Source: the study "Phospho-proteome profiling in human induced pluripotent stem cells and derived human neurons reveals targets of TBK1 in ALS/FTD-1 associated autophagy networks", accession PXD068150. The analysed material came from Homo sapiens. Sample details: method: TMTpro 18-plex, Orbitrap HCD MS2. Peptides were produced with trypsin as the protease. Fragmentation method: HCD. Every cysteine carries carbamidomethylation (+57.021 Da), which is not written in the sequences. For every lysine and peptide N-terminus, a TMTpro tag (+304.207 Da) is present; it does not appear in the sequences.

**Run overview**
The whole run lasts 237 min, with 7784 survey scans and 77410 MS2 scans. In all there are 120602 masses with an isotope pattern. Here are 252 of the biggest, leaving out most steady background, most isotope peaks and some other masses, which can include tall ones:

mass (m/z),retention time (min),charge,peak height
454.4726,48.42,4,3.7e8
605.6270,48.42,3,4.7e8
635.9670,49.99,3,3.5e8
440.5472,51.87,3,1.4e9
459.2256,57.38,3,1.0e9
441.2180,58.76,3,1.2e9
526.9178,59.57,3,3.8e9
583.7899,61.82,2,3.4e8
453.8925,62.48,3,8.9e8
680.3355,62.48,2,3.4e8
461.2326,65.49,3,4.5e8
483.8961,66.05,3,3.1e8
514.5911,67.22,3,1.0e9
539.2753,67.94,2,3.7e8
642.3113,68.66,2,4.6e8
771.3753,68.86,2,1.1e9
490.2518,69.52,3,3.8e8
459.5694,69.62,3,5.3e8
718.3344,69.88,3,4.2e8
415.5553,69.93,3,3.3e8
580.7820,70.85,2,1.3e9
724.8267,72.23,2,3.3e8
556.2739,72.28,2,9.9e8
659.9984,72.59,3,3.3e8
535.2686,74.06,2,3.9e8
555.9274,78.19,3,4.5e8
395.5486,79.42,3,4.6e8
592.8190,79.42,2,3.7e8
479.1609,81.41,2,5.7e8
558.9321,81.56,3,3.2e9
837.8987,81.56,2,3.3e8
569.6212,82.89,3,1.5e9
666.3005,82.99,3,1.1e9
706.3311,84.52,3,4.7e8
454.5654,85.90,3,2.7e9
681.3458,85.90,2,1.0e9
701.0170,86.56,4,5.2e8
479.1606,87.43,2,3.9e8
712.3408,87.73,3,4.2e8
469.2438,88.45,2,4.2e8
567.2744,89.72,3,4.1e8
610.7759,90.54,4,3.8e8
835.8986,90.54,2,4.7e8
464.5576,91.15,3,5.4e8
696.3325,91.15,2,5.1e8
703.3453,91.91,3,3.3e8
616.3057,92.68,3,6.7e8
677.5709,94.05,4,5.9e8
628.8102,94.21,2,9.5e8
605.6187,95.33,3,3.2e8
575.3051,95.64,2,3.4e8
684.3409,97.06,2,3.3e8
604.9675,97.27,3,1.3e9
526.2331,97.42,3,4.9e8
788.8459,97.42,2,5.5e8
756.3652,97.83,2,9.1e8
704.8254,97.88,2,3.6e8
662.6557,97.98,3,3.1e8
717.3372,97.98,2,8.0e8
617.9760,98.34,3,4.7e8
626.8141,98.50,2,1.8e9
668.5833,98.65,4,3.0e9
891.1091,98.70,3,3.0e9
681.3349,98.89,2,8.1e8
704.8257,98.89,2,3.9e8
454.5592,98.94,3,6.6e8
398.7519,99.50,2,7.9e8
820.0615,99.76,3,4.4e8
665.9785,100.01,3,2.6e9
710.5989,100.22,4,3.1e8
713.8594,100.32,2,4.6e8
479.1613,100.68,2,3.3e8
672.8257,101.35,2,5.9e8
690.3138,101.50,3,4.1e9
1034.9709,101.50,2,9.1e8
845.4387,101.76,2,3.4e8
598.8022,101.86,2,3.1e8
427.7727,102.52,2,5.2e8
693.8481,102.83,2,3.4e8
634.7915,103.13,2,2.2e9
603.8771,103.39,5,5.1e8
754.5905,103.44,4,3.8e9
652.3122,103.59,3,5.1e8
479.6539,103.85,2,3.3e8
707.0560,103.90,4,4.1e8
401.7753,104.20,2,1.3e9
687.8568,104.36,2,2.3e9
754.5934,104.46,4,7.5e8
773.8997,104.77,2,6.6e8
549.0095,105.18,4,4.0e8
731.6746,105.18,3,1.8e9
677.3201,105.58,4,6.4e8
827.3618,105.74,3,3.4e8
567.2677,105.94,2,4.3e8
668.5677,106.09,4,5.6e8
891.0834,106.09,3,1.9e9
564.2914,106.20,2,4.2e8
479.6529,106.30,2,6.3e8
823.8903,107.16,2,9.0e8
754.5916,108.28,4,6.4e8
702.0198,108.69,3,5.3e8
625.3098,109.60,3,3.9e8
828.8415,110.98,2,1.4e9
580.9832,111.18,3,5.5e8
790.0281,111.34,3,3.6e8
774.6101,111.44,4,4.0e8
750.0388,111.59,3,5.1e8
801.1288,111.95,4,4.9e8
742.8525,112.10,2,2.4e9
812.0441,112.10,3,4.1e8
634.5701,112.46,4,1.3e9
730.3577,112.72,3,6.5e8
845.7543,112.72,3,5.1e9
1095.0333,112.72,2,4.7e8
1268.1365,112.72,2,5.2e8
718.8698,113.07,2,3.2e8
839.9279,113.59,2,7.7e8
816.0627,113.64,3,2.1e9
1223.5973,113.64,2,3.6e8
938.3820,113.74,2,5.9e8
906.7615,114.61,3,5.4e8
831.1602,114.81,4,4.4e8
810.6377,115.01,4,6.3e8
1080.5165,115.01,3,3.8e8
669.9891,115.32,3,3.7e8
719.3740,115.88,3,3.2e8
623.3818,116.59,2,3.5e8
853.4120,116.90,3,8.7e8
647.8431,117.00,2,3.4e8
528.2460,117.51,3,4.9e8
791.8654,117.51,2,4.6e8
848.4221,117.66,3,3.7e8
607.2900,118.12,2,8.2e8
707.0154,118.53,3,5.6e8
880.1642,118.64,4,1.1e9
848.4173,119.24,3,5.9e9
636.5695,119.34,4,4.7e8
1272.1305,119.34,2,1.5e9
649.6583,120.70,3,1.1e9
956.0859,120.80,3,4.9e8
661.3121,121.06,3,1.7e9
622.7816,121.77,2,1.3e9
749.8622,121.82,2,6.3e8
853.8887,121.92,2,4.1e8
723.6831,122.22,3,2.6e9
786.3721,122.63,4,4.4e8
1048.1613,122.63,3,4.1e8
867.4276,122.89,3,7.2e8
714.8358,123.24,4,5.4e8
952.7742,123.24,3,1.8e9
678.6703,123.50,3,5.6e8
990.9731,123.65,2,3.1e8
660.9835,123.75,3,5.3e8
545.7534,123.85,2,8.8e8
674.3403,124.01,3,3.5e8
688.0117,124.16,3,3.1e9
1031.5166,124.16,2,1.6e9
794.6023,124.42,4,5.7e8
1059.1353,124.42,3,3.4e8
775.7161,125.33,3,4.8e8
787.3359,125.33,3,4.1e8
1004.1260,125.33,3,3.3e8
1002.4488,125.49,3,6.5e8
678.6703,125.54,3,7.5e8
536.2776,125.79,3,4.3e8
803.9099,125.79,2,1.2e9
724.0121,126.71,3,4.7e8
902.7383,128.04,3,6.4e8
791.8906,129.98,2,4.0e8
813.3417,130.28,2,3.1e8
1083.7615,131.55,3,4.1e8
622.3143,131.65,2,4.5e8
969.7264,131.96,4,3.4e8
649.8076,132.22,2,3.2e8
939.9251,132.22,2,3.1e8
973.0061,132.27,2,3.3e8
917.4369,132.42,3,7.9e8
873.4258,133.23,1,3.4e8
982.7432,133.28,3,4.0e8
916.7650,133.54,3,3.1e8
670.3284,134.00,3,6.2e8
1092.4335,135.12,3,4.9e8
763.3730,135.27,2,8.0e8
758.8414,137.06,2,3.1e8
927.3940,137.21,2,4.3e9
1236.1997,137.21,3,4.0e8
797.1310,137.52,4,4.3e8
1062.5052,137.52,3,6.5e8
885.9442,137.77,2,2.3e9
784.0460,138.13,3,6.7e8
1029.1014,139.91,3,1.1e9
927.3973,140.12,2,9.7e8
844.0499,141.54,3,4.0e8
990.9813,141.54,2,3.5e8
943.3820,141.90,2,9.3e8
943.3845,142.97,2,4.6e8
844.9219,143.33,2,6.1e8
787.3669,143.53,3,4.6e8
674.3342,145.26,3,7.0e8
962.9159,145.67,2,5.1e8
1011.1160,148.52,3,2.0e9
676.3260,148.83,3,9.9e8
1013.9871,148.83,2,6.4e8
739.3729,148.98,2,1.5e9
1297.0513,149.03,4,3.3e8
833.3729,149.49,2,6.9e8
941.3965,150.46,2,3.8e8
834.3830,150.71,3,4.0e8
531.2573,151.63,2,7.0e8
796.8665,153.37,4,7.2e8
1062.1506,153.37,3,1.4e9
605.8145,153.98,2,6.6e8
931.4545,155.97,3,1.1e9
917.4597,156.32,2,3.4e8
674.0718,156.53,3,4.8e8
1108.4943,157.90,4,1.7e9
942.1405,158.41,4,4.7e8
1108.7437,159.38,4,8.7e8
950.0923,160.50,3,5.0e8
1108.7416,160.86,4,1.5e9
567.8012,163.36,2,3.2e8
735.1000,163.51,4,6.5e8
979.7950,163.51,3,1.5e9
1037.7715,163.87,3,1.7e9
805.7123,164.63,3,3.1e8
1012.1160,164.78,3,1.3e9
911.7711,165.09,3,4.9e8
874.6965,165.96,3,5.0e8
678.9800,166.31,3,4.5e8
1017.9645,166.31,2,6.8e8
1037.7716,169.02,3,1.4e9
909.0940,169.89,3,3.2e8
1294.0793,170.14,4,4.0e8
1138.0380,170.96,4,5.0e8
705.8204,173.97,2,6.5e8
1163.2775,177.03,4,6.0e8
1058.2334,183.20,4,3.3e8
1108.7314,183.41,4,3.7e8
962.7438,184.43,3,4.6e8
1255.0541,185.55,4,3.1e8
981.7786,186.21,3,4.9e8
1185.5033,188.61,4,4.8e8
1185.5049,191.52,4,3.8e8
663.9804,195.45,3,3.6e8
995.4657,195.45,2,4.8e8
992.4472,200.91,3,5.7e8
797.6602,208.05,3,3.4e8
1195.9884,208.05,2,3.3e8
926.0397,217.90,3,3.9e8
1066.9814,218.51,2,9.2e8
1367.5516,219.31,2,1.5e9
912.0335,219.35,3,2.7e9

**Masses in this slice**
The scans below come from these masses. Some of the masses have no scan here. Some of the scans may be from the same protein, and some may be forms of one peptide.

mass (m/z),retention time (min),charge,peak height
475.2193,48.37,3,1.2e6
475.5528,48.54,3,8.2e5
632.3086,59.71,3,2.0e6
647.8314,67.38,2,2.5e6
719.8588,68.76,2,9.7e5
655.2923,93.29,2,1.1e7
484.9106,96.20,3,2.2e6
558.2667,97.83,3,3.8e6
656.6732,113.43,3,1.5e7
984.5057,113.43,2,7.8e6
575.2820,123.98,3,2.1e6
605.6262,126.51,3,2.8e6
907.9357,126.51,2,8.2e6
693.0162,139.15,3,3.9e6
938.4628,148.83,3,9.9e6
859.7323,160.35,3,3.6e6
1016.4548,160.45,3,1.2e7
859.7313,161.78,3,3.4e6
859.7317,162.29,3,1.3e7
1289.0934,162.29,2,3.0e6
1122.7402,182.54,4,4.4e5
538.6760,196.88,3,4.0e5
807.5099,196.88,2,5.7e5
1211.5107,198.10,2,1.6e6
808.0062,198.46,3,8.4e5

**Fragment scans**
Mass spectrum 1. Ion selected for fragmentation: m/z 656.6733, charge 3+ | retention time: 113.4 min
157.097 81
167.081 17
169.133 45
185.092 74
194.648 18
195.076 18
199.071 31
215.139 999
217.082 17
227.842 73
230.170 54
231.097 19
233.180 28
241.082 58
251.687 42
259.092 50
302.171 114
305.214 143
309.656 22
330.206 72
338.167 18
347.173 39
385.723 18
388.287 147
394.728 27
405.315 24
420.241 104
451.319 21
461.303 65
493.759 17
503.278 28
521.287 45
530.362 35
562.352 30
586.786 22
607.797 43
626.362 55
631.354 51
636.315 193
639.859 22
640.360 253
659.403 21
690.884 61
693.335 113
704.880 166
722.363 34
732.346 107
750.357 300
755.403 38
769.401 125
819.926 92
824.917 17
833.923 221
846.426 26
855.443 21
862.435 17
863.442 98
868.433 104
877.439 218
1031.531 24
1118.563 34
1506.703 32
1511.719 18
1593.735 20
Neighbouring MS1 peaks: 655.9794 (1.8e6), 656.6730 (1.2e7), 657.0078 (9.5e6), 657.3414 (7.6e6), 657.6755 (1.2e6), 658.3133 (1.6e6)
Likeliest peptide: DTDGGPKEEESPV (99%)
Ions assigned: internal SP-CO = 157.10 | internal SP-H2O = 167.08 | internal SP = 185.09 | internal TD-H2O = 199.07 | y2 = 215.14 | internal TD = 217.08 | internal EE-CO = 231.10 | internal EE-H2O = 241.08 | internal EE = 259.09 | y3 = 302.17 | cleaved tag = 305.21 | b1 = 420.24 | b2-H2O = 503.28 | b2 = 521.29 | internal PK = 530.36 | internal KE = 562.35 | b7-H2O 2+ = 631.35 | b3 = 636.32 | b7 2+ = 640.36 | internal PKE = 659.40 | b4 = 693.34 | b8 2+ = 704.88 | a5 = 722.36 | b5-H2O = 732.35 | b5 = 750.36 | b9 2+ = 769.40 | b10-H2O 2+ = 824.92 | b10 2+ = 833.92 | b11-H2O 2+ = 868.43 | b11 2+ = 877.44

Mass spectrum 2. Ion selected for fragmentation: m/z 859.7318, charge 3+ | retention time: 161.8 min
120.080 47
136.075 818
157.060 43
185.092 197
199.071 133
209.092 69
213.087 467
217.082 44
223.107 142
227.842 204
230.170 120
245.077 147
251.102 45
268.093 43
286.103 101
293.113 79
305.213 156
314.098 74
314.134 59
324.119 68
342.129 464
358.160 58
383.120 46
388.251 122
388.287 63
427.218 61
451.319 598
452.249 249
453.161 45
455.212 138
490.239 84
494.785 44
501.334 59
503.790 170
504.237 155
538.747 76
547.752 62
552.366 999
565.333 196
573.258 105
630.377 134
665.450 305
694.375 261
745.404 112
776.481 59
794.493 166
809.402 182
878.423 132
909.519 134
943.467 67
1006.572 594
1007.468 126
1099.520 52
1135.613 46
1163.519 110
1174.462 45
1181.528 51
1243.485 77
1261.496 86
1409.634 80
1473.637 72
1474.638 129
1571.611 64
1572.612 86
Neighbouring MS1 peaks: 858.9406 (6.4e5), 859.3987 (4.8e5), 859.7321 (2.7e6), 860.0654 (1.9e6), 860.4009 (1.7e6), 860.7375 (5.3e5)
Likeliest peptide: M[+15.9949]LEDS[+79.9663]ESSYEPDELTK (99%)
Ions assigned: Y immonium = 136.08 | internal PD-CO = 185.09 | internal ES-H2O = 199.07 | internal PD = 213.09 | internal ES = 217.08 | internal SY-CO = 223.11 | internal ED = 245.08 | internal SY = 251.10 | internal YE = 293.11 | cleaved tag = 305.21 | internal EPD-H2O = 324.12 | internal EPD = 342.13 | internal LED = 358.16 | y1 = 451.32 | b1 = 452.25 | internal PDEL = 455.21 | y6-H2O 2+ = 494.79 | b2-CH4SO = 501.33 | y6 2+ = 503.79 | y2 = 552.37 | b2 = 565.33 | b3-CH4SO = 630.38 | y3 = 665.45 | b3 = 694.38 | b4-CH4SO = 745.40 | y4-H2O = 776.48 | y4 = 794.49 | b4 = 809.40 | b5-H3PO4 = 878.42 | y5 = 909.52 | y6 = 1006.57 | b6-H3PO4 = 1007.47 | y7 = 1135.61 | b7-H2O = 1174.46 | b8-H3PO4 = 1181.53 | b8-H2O = 1261.50 | b10-H3PO4 = 1473.64 | b10-H3PO4 iso1 = 1474.64 | b10 = 1571.61 | b10 iso1 = 1572.61

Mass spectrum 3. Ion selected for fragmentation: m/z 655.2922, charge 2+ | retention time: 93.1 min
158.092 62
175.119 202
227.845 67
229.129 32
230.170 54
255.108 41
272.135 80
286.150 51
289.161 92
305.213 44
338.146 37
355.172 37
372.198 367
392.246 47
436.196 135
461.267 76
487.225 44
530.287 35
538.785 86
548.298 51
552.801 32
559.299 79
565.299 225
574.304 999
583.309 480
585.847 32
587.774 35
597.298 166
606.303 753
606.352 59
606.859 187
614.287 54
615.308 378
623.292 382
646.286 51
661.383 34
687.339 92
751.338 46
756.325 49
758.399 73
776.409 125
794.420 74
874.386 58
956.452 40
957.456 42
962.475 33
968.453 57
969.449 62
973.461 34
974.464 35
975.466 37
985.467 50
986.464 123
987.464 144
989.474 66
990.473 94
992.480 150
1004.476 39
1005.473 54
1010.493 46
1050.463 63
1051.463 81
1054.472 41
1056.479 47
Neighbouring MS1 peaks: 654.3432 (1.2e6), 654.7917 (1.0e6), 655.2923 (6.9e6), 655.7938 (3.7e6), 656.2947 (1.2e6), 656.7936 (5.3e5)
Likeliest peptide: SS[+79.9663]SLDM[+15.9949]NR (95%)
Ions assigned: y1-NH3 = 158.09 | y1 = 175.12 | y2-NH3 = 272.14 | y2 = 289.16 | cleaved tag = 305.21 | y3-CH4SO = 372.20 | b1 = 392.25 | y3 = 436.20 | b2-H3PO4 = 461.27 | y4-CH4SO = 487.23 | b3-H3PO4 = 548.30 | precursor-H3PO4 2+ = 606.30 | precursor-CH4SO 2+ = 623.29 | b4-H3PO4 = 661.38 | y6-CH4SO = 687.34 | y6 = 751.34 | b5-H3PO4 = 776.41 | b5 = 874.39

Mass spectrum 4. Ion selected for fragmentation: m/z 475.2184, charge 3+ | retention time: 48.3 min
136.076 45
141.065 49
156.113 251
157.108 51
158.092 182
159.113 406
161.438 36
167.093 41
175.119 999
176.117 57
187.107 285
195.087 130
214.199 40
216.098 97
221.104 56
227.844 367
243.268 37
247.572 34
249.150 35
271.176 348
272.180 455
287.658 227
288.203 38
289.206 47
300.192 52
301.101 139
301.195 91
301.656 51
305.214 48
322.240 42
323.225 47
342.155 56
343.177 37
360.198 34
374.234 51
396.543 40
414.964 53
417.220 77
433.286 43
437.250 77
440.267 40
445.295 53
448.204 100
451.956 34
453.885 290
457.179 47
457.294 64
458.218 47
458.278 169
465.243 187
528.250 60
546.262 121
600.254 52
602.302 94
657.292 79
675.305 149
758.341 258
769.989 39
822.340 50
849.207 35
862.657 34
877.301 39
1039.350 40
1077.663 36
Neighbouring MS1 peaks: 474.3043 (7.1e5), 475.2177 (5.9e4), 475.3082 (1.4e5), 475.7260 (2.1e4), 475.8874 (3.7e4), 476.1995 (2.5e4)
Likeliest peptide: CHM[+15.9949]EENQR (99%)
Ions assigned: y1-H2O = 157.11 | y1-NH3 = 158.09 | y1 = 175.12 | b2 2+ = 301.66 | cleaved tag = 305.21 | y3 = 417.22 | a1 = 437.25 | precursor-CH4SO 3+ = 453.89 | b1 = 465.24 | y4-H2O = 528.25 | y4 = 546.26 | b2 = 602.30 | y5-H2O = 657.29 | y5 = 675.31 | y6-CH4SO = 758.34 | y6 = 822.34

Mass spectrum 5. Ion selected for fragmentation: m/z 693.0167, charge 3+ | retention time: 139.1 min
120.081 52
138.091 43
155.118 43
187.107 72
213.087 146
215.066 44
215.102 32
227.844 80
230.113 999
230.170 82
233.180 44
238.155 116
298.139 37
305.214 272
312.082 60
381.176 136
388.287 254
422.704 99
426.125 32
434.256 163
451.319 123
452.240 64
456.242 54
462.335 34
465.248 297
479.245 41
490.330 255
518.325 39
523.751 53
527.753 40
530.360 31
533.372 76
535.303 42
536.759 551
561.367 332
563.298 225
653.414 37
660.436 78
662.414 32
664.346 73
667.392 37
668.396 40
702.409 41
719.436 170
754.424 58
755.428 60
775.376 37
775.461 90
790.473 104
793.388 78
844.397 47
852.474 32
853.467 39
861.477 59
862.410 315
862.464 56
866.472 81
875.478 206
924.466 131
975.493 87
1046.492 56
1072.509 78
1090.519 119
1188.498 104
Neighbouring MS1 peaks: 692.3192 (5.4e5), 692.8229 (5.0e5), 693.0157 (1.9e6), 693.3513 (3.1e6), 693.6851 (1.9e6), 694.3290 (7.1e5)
Likeliest peptide: EEETS[+79.9663]IDVAGKPN (95%)
Ions assigned: internal DV-CO = 187.11 | y2-NH3 = 213.09 | internal DV = 215.10 | y2 = 230.11 | cleaved tag = 305.21 | b1 = 434.26 | internal GK-CO = 462.34 | internal GK = 490.33 | internal KP = 530.36 | a2 = 535.30 | internal AGK = 561.37 | b2 = 563.30 | internal VAGK = 660.44 | y3 = 662.41 | a3 = 664.35 | y4-NH3 = 702.41 | y4 = 719.44 | b4-H2O = 775.38 | y5 = 790.47 | b4 = 793.39 | b5-H3PO4 = 862.41 | b11-H3PO4 2+ = 875.48 | b11 2+ = 924.47 | b6-H3PO4 = 975.49 | b7-H3PO4 = 1090.52 | b7 = 1188.50

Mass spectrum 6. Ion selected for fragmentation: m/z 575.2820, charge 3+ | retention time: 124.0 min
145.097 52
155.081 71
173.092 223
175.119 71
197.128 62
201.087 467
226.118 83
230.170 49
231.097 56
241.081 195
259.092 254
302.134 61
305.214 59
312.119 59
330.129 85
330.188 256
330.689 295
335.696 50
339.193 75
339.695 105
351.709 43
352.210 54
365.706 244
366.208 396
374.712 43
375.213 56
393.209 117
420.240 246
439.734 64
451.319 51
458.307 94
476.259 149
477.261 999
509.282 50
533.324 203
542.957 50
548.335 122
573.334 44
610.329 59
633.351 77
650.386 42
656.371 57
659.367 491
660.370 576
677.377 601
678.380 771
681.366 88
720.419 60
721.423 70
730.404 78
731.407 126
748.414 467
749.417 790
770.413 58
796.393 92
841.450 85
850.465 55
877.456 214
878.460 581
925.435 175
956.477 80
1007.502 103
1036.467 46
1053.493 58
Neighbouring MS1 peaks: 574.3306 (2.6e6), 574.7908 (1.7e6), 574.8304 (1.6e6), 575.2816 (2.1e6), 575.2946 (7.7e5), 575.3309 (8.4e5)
Likeliest peptide: DLHDANT[+79.9663]DLIGR (90%)
Ions assigned: y1 = 175.12 | cleaved tag = 305.21 | b3 2+ = 335.70 | b4 2+ = 393.21 | b1 = 420.24 | y4 = 458.31 | b2 = 533.32 | y5 = 573.33 | y6-H3PO4 = 656.37 | y7-H3PO4 = 770.41 | y8-H3PO4 = 841.45 | y9-H3PO4 = 956.48

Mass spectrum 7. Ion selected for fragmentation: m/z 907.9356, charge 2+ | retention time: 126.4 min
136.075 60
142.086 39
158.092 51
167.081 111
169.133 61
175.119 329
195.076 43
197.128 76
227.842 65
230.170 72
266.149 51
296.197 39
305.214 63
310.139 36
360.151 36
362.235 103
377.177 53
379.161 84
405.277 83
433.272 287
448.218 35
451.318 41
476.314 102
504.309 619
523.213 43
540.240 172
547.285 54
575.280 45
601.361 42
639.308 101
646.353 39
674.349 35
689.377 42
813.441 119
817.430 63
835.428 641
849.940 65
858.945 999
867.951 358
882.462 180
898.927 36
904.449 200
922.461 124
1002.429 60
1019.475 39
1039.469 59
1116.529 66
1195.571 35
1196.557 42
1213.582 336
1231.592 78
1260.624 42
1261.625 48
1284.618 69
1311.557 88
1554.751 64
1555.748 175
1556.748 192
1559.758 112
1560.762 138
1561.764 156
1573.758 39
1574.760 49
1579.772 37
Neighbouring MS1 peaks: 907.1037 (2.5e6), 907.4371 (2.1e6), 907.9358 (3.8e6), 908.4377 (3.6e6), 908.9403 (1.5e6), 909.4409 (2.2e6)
Likeliest peptide: GAAPPDS[+79.9663]PVVYSDR (99%)
Ions assigned: Y immonium = 136.08 | y1-NH3 = 158.09 | internal PV-CO = 169.13 | y1 = 175.12 | internal PV = 197.13 | internal APP = 266.15 | internal PVV = 296.20 | cleaved tag = 305.21 | internal PPD = 310.14 | y3-NH3 = 360.15 | b1 = 362.24 | y3 = 377.18 | a2 = 405.28 | b2 = 433.27 | a3 = 476.31 | b3 = 504.31 | y4-NH3 = 523.21 | y4 = 540.24 | b4 = 601.36 | y5 = 639.31 | b6 = 813.44 | y7 = 835.43 | precursor-H3PO4 2+ = 858.95 | b7-H3PO4 = 882.46 | precursor-H2O 2+ = 898.93 | y8-H3PO4 = 904.45 | y8 = 1002.43 | y9-H3PO4 = 1019.48 | y10-H3PO4 = 1116.53 | y11-H3PO4 = 1213.58 | y12-H3PO4 = 1284.62 | y11 = 1311.56

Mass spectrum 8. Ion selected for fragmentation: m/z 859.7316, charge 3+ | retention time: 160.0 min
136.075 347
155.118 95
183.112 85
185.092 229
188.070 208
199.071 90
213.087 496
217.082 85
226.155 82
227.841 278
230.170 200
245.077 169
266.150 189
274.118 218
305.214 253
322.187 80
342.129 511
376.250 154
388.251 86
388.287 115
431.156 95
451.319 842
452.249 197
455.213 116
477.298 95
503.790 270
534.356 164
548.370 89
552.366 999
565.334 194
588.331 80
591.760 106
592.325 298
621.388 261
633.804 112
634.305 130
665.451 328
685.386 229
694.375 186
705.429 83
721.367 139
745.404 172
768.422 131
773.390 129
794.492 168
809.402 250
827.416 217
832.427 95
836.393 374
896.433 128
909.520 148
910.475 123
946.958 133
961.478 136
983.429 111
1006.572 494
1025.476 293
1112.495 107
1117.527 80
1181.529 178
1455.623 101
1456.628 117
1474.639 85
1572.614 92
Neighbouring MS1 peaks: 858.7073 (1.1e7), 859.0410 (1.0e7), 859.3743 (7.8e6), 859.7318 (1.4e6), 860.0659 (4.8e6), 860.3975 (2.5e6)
Same precursor as scan 2, but 2 min earlier. A modification may sit on another residue here, which would move the fragments between the two sites. The peaks in common include scan 2's b4, y1, y2, y3, y4, y5, y6 and y6 2+.
Likeliest peptide: M[+15.9949]LEDSESS[+79.9663]YEPDELTK (75%); alternatively M[+15.9949]LEDSES[+79.9663]SYEPDELTK (15%)
Ions assigned, assuming the first: Y immonium = 136.08 | internal PD-CO = 185.09 | internal SE-H2O = 199.07 | internal PD = 213.09 | internal SE = 217.08 | internal ED = 245.08 | cleaved tag = 305.21 | internal EPD = 342.13 | y1 = 451.32 | b1 = 452.25 | internal PDEL = 455.21 | y6 2+ = 503.79 | y2-H2O = 534.36 | y2 = 552.37 | b2 = 565.33 | y3 = 665.45 | b3 = 694.38 | b4-CH4SO = 745.40 | y4 = 794.49 | b4 = 809.40 | b5 = 896.43 | y5 = 909.52 | b6-CH4SO = 961.48 | y6 = 1006.57 | b6 = 1025.48 | b8-H3PO4 = 1181.53

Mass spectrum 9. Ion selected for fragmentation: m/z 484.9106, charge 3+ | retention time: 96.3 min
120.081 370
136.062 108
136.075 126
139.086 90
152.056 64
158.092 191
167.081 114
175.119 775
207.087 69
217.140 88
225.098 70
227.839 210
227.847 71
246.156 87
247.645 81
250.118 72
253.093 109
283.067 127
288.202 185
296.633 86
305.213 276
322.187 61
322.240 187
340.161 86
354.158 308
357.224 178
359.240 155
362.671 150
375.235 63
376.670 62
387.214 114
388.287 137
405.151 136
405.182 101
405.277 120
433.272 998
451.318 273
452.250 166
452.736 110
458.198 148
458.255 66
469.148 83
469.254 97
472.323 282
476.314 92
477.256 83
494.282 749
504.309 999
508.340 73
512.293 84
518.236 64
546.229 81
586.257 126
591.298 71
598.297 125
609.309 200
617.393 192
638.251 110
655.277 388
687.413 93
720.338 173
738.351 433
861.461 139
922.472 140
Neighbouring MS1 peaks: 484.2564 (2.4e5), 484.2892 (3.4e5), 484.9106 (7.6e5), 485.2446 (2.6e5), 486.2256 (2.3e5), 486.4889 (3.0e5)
Likeliest peptide: QALEDHS[+79.9663]IR (99%)
Ions assigned: y1-NH3 = 158.09 | y1 = 175.12 | internal DH-CO = 225.10 | y4-H3PO4 2+ = 247.65 | internal DH = 253.09 | y2 = 288.20 | y4 2+ = 296.63 | cleaved tag = 305.21 | y3-H3PO4 = 357.22 | a1 = 405.28 | b1 = 433.27 | precursor-H3PO4 3+ = 452.25 | a2 = 476.31 | y4-H3PO4 = 494.28 | b2 = 504.31 | y5-H3PO4 = 609.31 | b3 = 617.39 | y6-H3PO4 = 738.35 | b5 = 861.46 | y8-H3PO4 = 922.47

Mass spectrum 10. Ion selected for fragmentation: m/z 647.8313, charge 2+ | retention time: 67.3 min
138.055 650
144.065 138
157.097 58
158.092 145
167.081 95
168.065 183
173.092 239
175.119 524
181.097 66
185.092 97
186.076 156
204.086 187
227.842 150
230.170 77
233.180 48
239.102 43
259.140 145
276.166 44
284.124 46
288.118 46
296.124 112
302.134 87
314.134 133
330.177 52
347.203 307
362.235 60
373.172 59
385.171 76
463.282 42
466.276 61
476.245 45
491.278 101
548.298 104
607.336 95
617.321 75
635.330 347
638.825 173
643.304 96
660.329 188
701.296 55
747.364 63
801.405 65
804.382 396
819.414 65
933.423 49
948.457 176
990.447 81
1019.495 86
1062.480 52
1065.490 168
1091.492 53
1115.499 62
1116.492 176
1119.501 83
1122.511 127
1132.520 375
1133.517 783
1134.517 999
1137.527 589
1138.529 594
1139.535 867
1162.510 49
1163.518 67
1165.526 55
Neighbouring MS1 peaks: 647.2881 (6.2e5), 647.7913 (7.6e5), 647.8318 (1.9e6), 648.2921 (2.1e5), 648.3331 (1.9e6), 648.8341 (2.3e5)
Likeliest peptide: GEGSPSEATR (99%)
Ions assigned: y1-NH3 = 158.09 | y1 = 175.12 | y2-NH3 = 259.14 | y2 = 276.17 | internal EAT-H2O = 284.12 | internal SEA = 288.12 | internal PSE-H2O = 296.12 | internal EAT = 302.13 | internal PSE = 314.13 | y3-NH3 = 330.18 | y3 = 347.20 | b1 = 362.24 | internal PSEA = 385.17 | a2 = 463.28 | y4 = 476.25 | b2 = 491.28 | b3 = 548.30 | a4 = 607.34 | b4-H2O = 617.32 | b4 = 635.33 | precursor-H2O 2+ = 638.83 | y6-NH3 = 643.30 | y6 = 660.33 | y7 = 747.36 | b6-H2O = 801.41 | y8 = 804.38 | b6 = 819.41 | y9 = 933.42 | b7 = 948.46 | b8 = 1019.50

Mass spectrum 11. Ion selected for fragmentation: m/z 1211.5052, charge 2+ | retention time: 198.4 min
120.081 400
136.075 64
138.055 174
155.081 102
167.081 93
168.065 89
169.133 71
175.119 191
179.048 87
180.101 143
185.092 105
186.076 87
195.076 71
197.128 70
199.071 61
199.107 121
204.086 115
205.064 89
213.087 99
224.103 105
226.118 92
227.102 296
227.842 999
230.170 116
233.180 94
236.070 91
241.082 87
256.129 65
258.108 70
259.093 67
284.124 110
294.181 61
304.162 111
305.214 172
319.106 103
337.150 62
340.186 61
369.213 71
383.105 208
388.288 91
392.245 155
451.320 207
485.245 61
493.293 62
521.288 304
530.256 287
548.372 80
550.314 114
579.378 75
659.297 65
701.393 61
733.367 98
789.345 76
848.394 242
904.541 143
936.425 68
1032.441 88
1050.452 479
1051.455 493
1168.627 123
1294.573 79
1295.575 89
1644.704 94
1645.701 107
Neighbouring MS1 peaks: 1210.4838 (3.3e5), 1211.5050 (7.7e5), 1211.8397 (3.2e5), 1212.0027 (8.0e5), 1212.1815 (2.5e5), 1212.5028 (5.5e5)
Likeliest peptide: SEPDDSDPFSFDGPEIM[+15.9949]GC (99%)
Ions assigned: F immonium = 120.08 | y1 = 179.05 | y2 = 236.07 | internal GPE = 284.12 | cleaved tag = 305.21 | y3-CH4SO = 319.11 | internal PEI = 340.19 | y3 = 383.11 | b1 = 392.25 | a2 = 493.29 | b2 = 521.29 | b4 = 733.37 | b5 = 848.39 | b7-H2O = 1032.44 | b7 = 1050.45 | b7 iso1 = 1051.46 | b9 = 1294.57 | b9 iso1 = 1295.58

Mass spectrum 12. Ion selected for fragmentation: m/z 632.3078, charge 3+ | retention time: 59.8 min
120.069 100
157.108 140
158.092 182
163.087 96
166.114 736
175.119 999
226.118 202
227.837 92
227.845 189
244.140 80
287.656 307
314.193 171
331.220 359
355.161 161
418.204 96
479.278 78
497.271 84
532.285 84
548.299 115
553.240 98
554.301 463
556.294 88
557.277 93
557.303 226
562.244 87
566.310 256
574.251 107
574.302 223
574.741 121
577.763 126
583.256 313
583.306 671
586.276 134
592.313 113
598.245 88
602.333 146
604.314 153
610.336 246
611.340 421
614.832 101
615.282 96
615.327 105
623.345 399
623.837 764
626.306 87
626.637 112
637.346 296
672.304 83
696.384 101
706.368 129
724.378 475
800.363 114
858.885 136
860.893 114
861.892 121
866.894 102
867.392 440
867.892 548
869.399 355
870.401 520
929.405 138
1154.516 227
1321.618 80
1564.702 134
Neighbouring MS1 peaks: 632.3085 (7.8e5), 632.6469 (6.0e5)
Likeliest peptide: SSSASPQEQDQDRR (99%)
Ions assigned: y1-H2O = 157.11 | y1-NH3 = 158.09 | y2 2+ = 166.11 | y1 = 175.12 | internal PQ = 226.12 | y4 2+ = 287.66 | y2-NH3 = 314.19 | y2 = 331.22 | internal PQE = 355.16 | b2 = 479.28 | b3-H2O = 548.30 | y4-H2O = 556.29 | y4-NH3 = 557.28 | b3 = 566.31 | y4 = 574.30 | y9-NH3 2+ = 577.76 | y9 2+ = 586.28 | internal PQEQD = 598.25 | precursor-H2O 3+ = 626.31 | precursor-NH3 3+ = 626.64 | b4 = 637.35 | y5-NH3 = 672.30 | a5 = 696.38 | b5-H2O = 706.37 | b5 = 724.38 | y6-NH3 = 800.36 | y7-NH3 = 929.41 | y9-NH3 = 1154.52 | b10 = 1321.62 | b12 = 1564.70

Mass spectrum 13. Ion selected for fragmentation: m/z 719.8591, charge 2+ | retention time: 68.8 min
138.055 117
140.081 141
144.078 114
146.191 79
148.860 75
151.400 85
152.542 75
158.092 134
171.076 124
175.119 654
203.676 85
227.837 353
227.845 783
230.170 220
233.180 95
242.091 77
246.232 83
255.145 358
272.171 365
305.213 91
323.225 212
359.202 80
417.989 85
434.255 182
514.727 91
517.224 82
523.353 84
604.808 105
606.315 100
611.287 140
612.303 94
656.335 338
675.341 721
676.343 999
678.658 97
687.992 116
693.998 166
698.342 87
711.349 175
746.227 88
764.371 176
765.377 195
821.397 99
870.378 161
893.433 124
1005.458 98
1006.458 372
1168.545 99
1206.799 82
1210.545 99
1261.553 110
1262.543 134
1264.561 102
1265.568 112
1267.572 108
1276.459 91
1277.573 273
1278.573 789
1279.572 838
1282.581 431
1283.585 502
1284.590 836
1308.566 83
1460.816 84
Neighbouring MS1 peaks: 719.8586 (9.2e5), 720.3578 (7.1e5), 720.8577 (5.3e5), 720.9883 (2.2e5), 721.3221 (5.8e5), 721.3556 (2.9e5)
Likeliest peptide: ESGADGASTSPR (80%)
Ions assigned: y1-NH3 = 158.09 | y1 = 175.12 | y2-NH3 = 255.15 | y2 = 272.17 | cleaved tag = 305.21 | y3 = 359.20 | b1 = 434.26 | y7 = 675.34 | precursor-NH3 2+ = 711.35 | b5 = 764.37 | b6 = 821.40 | y11 = 1005.46

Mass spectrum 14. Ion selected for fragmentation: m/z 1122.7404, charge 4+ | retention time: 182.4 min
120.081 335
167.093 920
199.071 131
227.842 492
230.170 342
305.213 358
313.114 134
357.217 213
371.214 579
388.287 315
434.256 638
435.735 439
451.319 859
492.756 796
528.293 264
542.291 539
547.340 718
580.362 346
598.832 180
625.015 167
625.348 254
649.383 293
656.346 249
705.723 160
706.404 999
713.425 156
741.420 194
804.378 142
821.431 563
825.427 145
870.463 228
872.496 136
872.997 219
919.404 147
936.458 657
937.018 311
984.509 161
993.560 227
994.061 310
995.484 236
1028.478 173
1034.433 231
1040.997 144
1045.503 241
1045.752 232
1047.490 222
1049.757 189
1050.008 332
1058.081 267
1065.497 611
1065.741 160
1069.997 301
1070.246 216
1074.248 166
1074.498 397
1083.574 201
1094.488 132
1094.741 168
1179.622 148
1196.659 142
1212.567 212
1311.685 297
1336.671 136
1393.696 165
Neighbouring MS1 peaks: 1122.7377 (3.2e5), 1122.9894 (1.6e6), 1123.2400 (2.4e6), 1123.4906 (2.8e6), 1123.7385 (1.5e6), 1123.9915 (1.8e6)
Likeliest peptide: EEIM[+15.9949]SEEETESLSDEEEEEESCSLEEEVDREK (10%); alternatively TYRMRSEPDDS[+79.9663]DPFSFDGPEIMGCTGCQIDWK via the M+2 peak (10%); alternatively TYRMRS[+79.9663]EPDDSDPFSFDGPEIMGCTGCQIDWK via the M+2 peak (5%)
Ions assigned, assuming the first: cleaved tag = 305.21 | b1 = 434.26 | y1 = 451.32 | y2 = 580.36

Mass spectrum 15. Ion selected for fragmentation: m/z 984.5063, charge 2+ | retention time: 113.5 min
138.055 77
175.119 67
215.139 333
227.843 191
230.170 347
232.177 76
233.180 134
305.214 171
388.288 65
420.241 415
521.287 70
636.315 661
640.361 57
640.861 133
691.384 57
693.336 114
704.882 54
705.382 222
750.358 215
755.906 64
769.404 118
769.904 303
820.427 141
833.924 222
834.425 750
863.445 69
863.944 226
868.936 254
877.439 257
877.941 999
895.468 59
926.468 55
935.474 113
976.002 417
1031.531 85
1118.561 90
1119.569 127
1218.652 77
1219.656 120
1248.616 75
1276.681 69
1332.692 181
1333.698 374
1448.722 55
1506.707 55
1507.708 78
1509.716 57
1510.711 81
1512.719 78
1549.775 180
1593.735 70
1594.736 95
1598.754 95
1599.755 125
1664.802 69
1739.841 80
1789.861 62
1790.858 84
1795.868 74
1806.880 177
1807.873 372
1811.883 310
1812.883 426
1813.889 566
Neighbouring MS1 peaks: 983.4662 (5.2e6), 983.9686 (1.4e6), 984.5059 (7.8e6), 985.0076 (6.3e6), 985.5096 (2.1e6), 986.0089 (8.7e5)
The same neutral mass as scan 1, at another charge and at about the same time. The peaks in common include that scan's b4, b5, b7 2+, b8 2+, b9 2+, b10 2+, b11 2+ and y2.
Likeliest peptide: DTDGGPKEEESPV (99%)
Ions assigned: y2 = 215.14 | cleaved tag = 305.21 | b1 = 420.24 | b2 = 521.29 | b3 = 636.32 | b7 2+ = 640.36 | b4 = 693.34 | b8 2+ = 704.88 | b5 = 750.36 | b9 2+ = 769.40 | b10 2+ = 833.92 | b11 2+ = 877.44 | y8 = 1218.65 | y10 = 1332.69

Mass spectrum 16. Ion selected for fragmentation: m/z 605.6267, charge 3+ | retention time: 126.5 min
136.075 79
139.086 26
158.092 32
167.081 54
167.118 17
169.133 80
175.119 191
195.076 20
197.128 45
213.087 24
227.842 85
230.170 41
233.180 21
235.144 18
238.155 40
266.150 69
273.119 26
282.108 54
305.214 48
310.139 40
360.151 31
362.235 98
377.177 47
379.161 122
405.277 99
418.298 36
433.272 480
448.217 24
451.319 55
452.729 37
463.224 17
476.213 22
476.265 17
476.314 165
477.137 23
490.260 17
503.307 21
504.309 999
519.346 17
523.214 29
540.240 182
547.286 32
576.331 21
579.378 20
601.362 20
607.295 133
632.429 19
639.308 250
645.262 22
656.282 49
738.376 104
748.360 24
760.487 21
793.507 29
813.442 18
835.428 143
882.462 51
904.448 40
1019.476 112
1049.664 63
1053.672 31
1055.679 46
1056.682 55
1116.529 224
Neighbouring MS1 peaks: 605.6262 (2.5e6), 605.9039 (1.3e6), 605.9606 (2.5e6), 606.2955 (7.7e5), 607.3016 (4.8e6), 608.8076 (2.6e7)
The same neutral mass as scan 7, in a different charge state and at about the same time. Shared peaks include that scan's b3, b4, b6, y1, y3, y4, y5 and y7.
Likeliest peptide: GAAPPDS[+79.9663]PVVYSDR (99%)
Ions assigned: Y immonium = 136.08 | y1-NH3 = 158.09 | internal PV-CO = 169.13 | y1 = 175.12 | internal PV = 197.13 | internal PD = 213.09 | internal APP = 266.15 | y2-NH3 = 273.12 | cleaved tag = 305.21 | internal PPD = 310.14 | y3-NH3 = 360.15 | b1 = 362.24 | y3 = 377.18 | a2 = 405.28 | b2 = 433.27 | y8-H3PO4 2+ = 452.73 | a3 = 476.31 | internal PPDS[+79.9663] = 477.14 | b3 = 504.31 | y4-NH3 = 523.21 | y4 = 540.24 | b4 = 601.36 | y11-H3PO4 2+ = 607.30 | y5 = 639.31 | y11 2+ = 656.28 | y6 = 738.38 | b6 = 813.44 | y7 = 835.43 | b7-H3PO4 = 882.46 | y8-H3PO4 = 904.45 | y9-H3PO4 = 1019.48 | y10-H3PO4 = 1116.53

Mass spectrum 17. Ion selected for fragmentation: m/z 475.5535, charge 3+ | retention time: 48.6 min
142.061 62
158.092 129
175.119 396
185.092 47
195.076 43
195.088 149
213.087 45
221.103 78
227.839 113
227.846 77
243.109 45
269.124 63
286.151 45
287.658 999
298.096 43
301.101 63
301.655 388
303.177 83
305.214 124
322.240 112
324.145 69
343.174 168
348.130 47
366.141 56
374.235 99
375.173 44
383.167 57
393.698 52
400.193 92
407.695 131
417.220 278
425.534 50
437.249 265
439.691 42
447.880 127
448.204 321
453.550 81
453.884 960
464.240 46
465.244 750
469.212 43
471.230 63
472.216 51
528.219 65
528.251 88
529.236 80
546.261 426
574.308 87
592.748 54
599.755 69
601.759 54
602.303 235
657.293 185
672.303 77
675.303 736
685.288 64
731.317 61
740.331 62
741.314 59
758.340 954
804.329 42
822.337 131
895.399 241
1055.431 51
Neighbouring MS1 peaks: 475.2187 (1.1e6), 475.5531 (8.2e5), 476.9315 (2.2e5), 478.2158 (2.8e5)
Likeliest peptide: CHM[+15.9949]EENQR via the M+1 peak (99%)
Ions assigned: y1-NH3 = 158.09 | y1 = 175.12 | internal NQ = 243.11 | y2-NH3 = 286.15 | b2 2+ = 301.66 | y2 = 303.18 | cleaved tag = 305.21 | b3 2+ = 375.17 | y3-NH3 = 400.19 | y3 = 417.22 | a1 = 437.25 | b4 2+ = 439.69 | precursor-CH4SO 3+ = 453.88 | b1 = 465.24 | precursor-H2O 3+ = 469.21 | y4-H2O = 528.25 | y4-NH3 = 529.24 | y4 = 546.26 | a2 = 574.31 | b2 = 602.30 | y5-H2O = 657.29 | y5 = 675.30 | y6-CH4SO = 758.34 | y6-H2O = 804.33 | y6 = 822.34 | y7-CH4SO = 895.40

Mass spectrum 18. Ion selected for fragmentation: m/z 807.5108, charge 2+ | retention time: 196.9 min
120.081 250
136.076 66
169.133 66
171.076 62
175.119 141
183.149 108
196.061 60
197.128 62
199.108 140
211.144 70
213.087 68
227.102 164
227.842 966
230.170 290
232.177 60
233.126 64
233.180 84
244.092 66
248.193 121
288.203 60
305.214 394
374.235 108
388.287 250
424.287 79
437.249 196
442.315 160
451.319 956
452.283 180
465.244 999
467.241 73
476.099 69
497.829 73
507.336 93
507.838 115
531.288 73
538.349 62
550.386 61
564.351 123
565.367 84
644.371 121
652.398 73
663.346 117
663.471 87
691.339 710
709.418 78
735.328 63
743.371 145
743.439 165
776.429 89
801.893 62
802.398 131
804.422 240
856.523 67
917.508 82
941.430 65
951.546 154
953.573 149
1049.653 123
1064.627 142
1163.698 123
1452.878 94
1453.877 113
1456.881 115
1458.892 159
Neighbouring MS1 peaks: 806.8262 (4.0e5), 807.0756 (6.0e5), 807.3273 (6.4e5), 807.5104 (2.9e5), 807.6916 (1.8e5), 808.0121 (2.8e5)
Likeliest peptide: FLSGLELVK (99%)
Ions assigned: F immonium = 120.08 | cleaved tag = 305.21 | a1 = 424.29 | y1 = 451.32 | b1 = 452.28 | y2 = 550.39 | b2 = 565.37 | b3 = 652.40 | y3 = 663.47 | b4 = 709.42 | b6 = 951.55 | y7 = 1049.65 | b7 = 1064.63 | b8 = 1163.70

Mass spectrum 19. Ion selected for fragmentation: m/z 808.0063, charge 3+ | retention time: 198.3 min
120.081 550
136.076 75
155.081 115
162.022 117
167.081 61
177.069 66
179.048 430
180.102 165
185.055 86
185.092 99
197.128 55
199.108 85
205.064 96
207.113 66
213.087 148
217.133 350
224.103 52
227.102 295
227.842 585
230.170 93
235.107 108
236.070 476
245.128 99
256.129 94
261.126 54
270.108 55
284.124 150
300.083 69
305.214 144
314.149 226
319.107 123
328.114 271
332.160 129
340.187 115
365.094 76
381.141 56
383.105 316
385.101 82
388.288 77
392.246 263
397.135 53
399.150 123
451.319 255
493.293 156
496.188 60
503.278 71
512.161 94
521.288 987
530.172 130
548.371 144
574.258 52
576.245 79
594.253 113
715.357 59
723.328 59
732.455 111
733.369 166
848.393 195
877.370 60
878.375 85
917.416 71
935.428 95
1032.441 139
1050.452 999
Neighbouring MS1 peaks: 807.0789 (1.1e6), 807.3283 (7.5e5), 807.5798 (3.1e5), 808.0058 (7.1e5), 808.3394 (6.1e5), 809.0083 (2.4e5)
Same neutral mass as scan 11, in a different charge state and at about the same time. Recurring here: scan 11's b1, b2, b4, b5, b7, y1, y2 and y3.
Likeliest peptide: SEPDDSDPFSFDGPEIM[+15.9949]GC (99%)
Ions assigned: F immonium = 120.08 | internal GP = 155.08 | internal M[+15.9949]G-CO = 177.07 | y1 = 179.05 | internal PD-CO = 185.09 | internal EP-CO = 199.11 | internal M[+15.9949]G = 205.06 | internal FS-CO = 207.11 | internal PD = 213.09 | internal PF-CO = 217.13 | internal EP = 227.10 | internal FS = 235.11 | y2 = 236.07 | internal PF = 245.13 | internal IM[+15.9949] = 261.13 | internal DGP = 270.11 | internal GPE = 284.12 | cleaved tag = 305.21 | internal PFS-H2O = 314.15 | y3-CH4SO = 319.11 | internal PDD = 328.11 | internal PFS = 332.16 | internal PEI = 340.19 | y3-H2O = 365.09 | y3 = 383.11 | b1 = 392.25 | internal DGPE = 399.15 | a2 = 493.29 | y4 = 496.19 | b2-H2O = 503.28 | b2 = 521.29 | internal PDDSD = 530.17 | internal PFSFD = 594.25 | b4-H2O = 715.36 | b4 = 733.37 | b5 = 848.39 | b6-H2O = 917.42 | b6 = 935.43 | b7-H2O = 1032.44 | b7 = 1050.45

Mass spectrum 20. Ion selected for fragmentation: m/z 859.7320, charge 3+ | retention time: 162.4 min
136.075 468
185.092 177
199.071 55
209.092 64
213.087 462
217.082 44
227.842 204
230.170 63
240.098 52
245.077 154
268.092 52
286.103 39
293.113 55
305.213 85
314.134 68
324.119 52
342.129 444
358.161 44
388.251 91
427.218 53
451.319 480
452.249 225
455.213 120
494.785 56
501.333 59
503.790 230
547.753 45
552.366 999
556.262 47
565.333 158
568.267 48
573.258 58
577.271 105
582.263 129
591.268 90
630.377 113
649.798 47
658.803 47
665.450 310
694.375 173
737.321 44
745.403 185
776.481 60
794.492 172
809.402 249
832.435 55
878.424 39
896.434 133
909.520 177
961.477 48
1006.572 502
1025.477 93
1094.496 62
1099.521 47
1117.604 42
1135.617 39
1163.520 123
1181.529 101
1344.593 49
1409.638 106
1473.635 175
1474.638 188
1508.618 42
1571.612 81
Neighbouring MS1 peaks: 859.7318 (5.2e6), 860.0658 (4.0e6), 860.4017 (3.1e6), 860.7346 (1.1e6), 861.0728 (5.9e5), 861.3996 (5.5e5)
Same precursor as scan 2. A modification may sit on another residue here, which would move the fragments between the two sites. Recurring here: that scan's y1, y2, y3, y4, y5, y6, y6 2+ and y7.
Likeliest peptide: M[+15.9949]LEDSES[+79.9663]SYEPDELTK (95%)
Ions assigned: Y immonium = 136.08 | internal PD-CO = 185.09 | internal SE-H2O = 199.07 | internal PD = 213.09 | internal SE = 217.08 | internal ED = 245.08 | internal YE = 293.11 | cleaved tag = 305.21 | internal EPD-H2O = 324.12 | internal EPD = 342.13 | internal LED = 358.16 | y1 = 451.32 | b1 = 452.25 | internal PDEL = 455.21 | y6-H2O 2+ = 494.79 | b2-CH4SO = 501.33 | y6 2+ = 503.79 | y2 = 552.37 | internal PDELT = 556.26 | b2 = 565.33 | b3-CH4SO = 630.38 | y3 = 665.45 | b3 = 694.38 | b4-CH4SO = 745.40 | y4-H2O = 776.48 | y4 = 794.49 | b4 = 809.40 | b5-CH4SO = 832.44 | b5-H2O = 878.42 | b5 = 896.43 | y5 = 909.52 | b6-CH4SO = 961.48 | y6 = 1006.57 | b6 = 1025.48 | b7-H3PO4 = 1094.50 | y7-H2O = 1117.60 | y7 = 1135.62 | b8-H3PO4 = 1181.53 | b9-H3PO4 = 1344.59 | b10-H3PO4 = 1473.64 | b10-H3PO4 iso1 = 1474.64 | b10 = 1571.61

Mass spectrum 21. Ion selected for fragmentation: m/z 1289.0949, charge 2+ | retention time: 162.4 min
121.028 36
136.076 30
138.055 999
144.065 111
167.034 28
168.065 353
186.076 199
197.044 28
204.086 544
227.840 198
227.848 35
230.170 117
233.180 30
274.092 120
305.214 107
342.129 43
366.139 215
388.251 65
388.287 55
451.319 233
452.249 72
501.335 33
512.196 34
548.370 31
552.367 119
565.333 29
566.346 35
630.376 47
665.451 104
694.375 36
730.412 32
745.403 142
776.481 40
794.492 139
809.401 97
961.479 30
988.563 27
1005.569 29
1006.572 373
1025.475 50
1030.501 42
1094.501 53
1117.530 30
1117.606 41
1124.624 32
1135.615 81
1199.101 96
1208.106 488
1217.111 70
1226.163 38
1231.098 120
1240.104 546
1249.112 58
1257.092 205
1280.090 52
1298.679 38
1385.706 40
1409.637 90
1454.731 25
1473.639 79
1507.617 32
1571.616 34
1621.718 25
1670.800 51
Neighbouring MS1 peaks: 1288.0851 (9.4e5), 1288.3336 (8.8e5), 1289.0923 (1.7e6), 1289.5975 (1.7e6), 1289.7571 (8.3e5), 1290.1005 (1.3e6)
Same neutral mass as scan 20, at another charge and at about the same time. The peaks in common include scan 20's b6, b10, y1, y2, y3, y4, y6 and y7.
Likeliest peptide: M[+15.9949]LEDSES[+79.9663]SYEPDELTK (95%)
Ions assigned: Y immonium = 136.08 | cleaved tag = 305.21 | internal EPD = 342.13 | y1 = 451.32 | b1 = 452.25 | b2-CH4SO = 501.34 | y2 = 552.37 | b2 = 565.33 | b3-CH4SO = 630.38 | y3 = 665.45 | b3 = 694.38 | b4-CH4SO = 745.40 | y4-H2O = 776.48 | y4 = 794.49 | b4 = 809.40 | b6-CH4SO = 961.48 | y6-H2O = 988.56 | y6 = 1006.57 | b6 = 1025.48 | b7-H3PO4 = 1094.50 | y7-H2O = 1117.61 | y7 = 1135.62 | precursor-H3PO4 2+ = 1240.10 | precursor-CH4SO 2+ = 1257.09 | precursor-H2O 2+ = 1280.09 | y8 = 1298.68 | y9 = 1385.71 | y10-H3PO4 = 1454.73 | b10-H3PO4 = 1473.64 | b10-CH4SO = 1507.62 | b10 = 1571.62 | y12-H3PO4 = 1670.80

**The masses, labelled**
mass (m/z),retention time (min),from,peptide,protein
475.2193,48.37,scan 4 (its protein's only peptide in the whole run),CHM[+15.9949]EENQR,RMDN3 (rests on one peptide)
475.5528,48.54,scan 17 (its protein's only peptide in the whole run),CHM[+15.9949]EENQR via the M+1 peak,RMDN3 (rests on one peptide)
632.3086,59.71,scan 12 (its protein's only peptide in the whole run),SSSASPQEQDQDRR,POLRMT (rests on one peptide)
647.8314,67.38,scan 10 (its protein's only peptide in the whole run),GEGSPSEATR,C6orf132 (rests on one peptide)
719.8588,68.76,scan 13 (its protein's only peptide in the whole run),ESGADGASTSPR (uncertain),"TADA3, if the peptide is right (rests on one peptide)"
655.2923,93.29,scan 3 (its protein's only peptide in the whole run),SS[+79.9663]SLDM[+15.9949]NR,REPS1 (rests on one peptide)
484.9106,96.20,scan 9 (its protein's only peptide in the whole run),QALEDHS[+79.9663]IR,KIF14 (rests on one peptide)
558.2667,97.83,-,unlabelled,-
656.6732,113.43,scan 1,DTDGGPKEEESPV,SLC16A1
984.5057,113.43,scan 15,DTDGGPKEEESPV,SLC16A1
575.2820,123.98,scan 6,DLHDANT[+79.9663]DLIGR,SLC16A1
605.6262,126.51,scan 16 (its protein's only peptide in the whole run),GAAPPDS[+79.9663]PVVYSDR,LMCD1 (rests on one peptide)
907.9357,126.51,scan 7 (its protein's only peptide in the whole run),GAAPPDS[+79.9663]PVVYSDR,LMCD1 (rests on one peptide)
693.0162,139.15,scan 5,EEETS[+79.9663]IDVAGKPN,SLC16A1
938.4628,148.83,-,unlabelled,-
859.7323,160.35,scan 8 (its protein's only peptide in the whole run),M[+15.9949]LEDSESS[+79.9663]YEPDELTK (site uncertain),NEO1 (rests on one peptide)
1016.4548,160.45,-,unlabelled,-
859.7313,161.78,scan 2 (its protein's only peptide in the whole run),M[+15.9949]LEDS[+79.9663]ESSYEPDELTK,NEO1 (rests on one peptide)
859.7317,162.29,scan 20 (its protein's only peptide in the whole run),M[+15.9949]LEDSES[+79.9663]SYEPDELTK,NEO1 (rests on one peptide)
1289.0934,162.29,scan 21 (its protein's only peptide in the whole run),M[+15.9949]LEDSES[+79.9663]SYEPDELTK,NEO1 (rests on one peptide)
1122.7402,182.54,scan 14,EEIM[+15.9949]SEEETESLSDEEEEEESCSLEEEVDREK (only a guess),-
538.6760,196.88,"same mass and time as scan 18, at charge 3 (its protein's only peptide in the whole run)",FLSGLELVK,TP53RK (rests on one peptide)
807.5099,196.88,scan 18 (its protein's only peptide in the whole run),FLSGLELVK,TP53RK (rests on one peptide)
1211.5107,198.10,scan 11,SEPDDSDPFSFDGPEIM[+15.9949]GC,NAP1L1
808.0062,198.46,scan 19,SEPDDSDPFSFDGPEIM[+15.9949]GC,NAP1L1

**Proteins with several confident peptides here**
- Scans 1, 5, 6 and 15: 3 peptides of Monocarboxylate transporter 1 (SLC16A1, P53985). These scans cover residues 225-236, 463-475 and 488-500 of its 500 residues.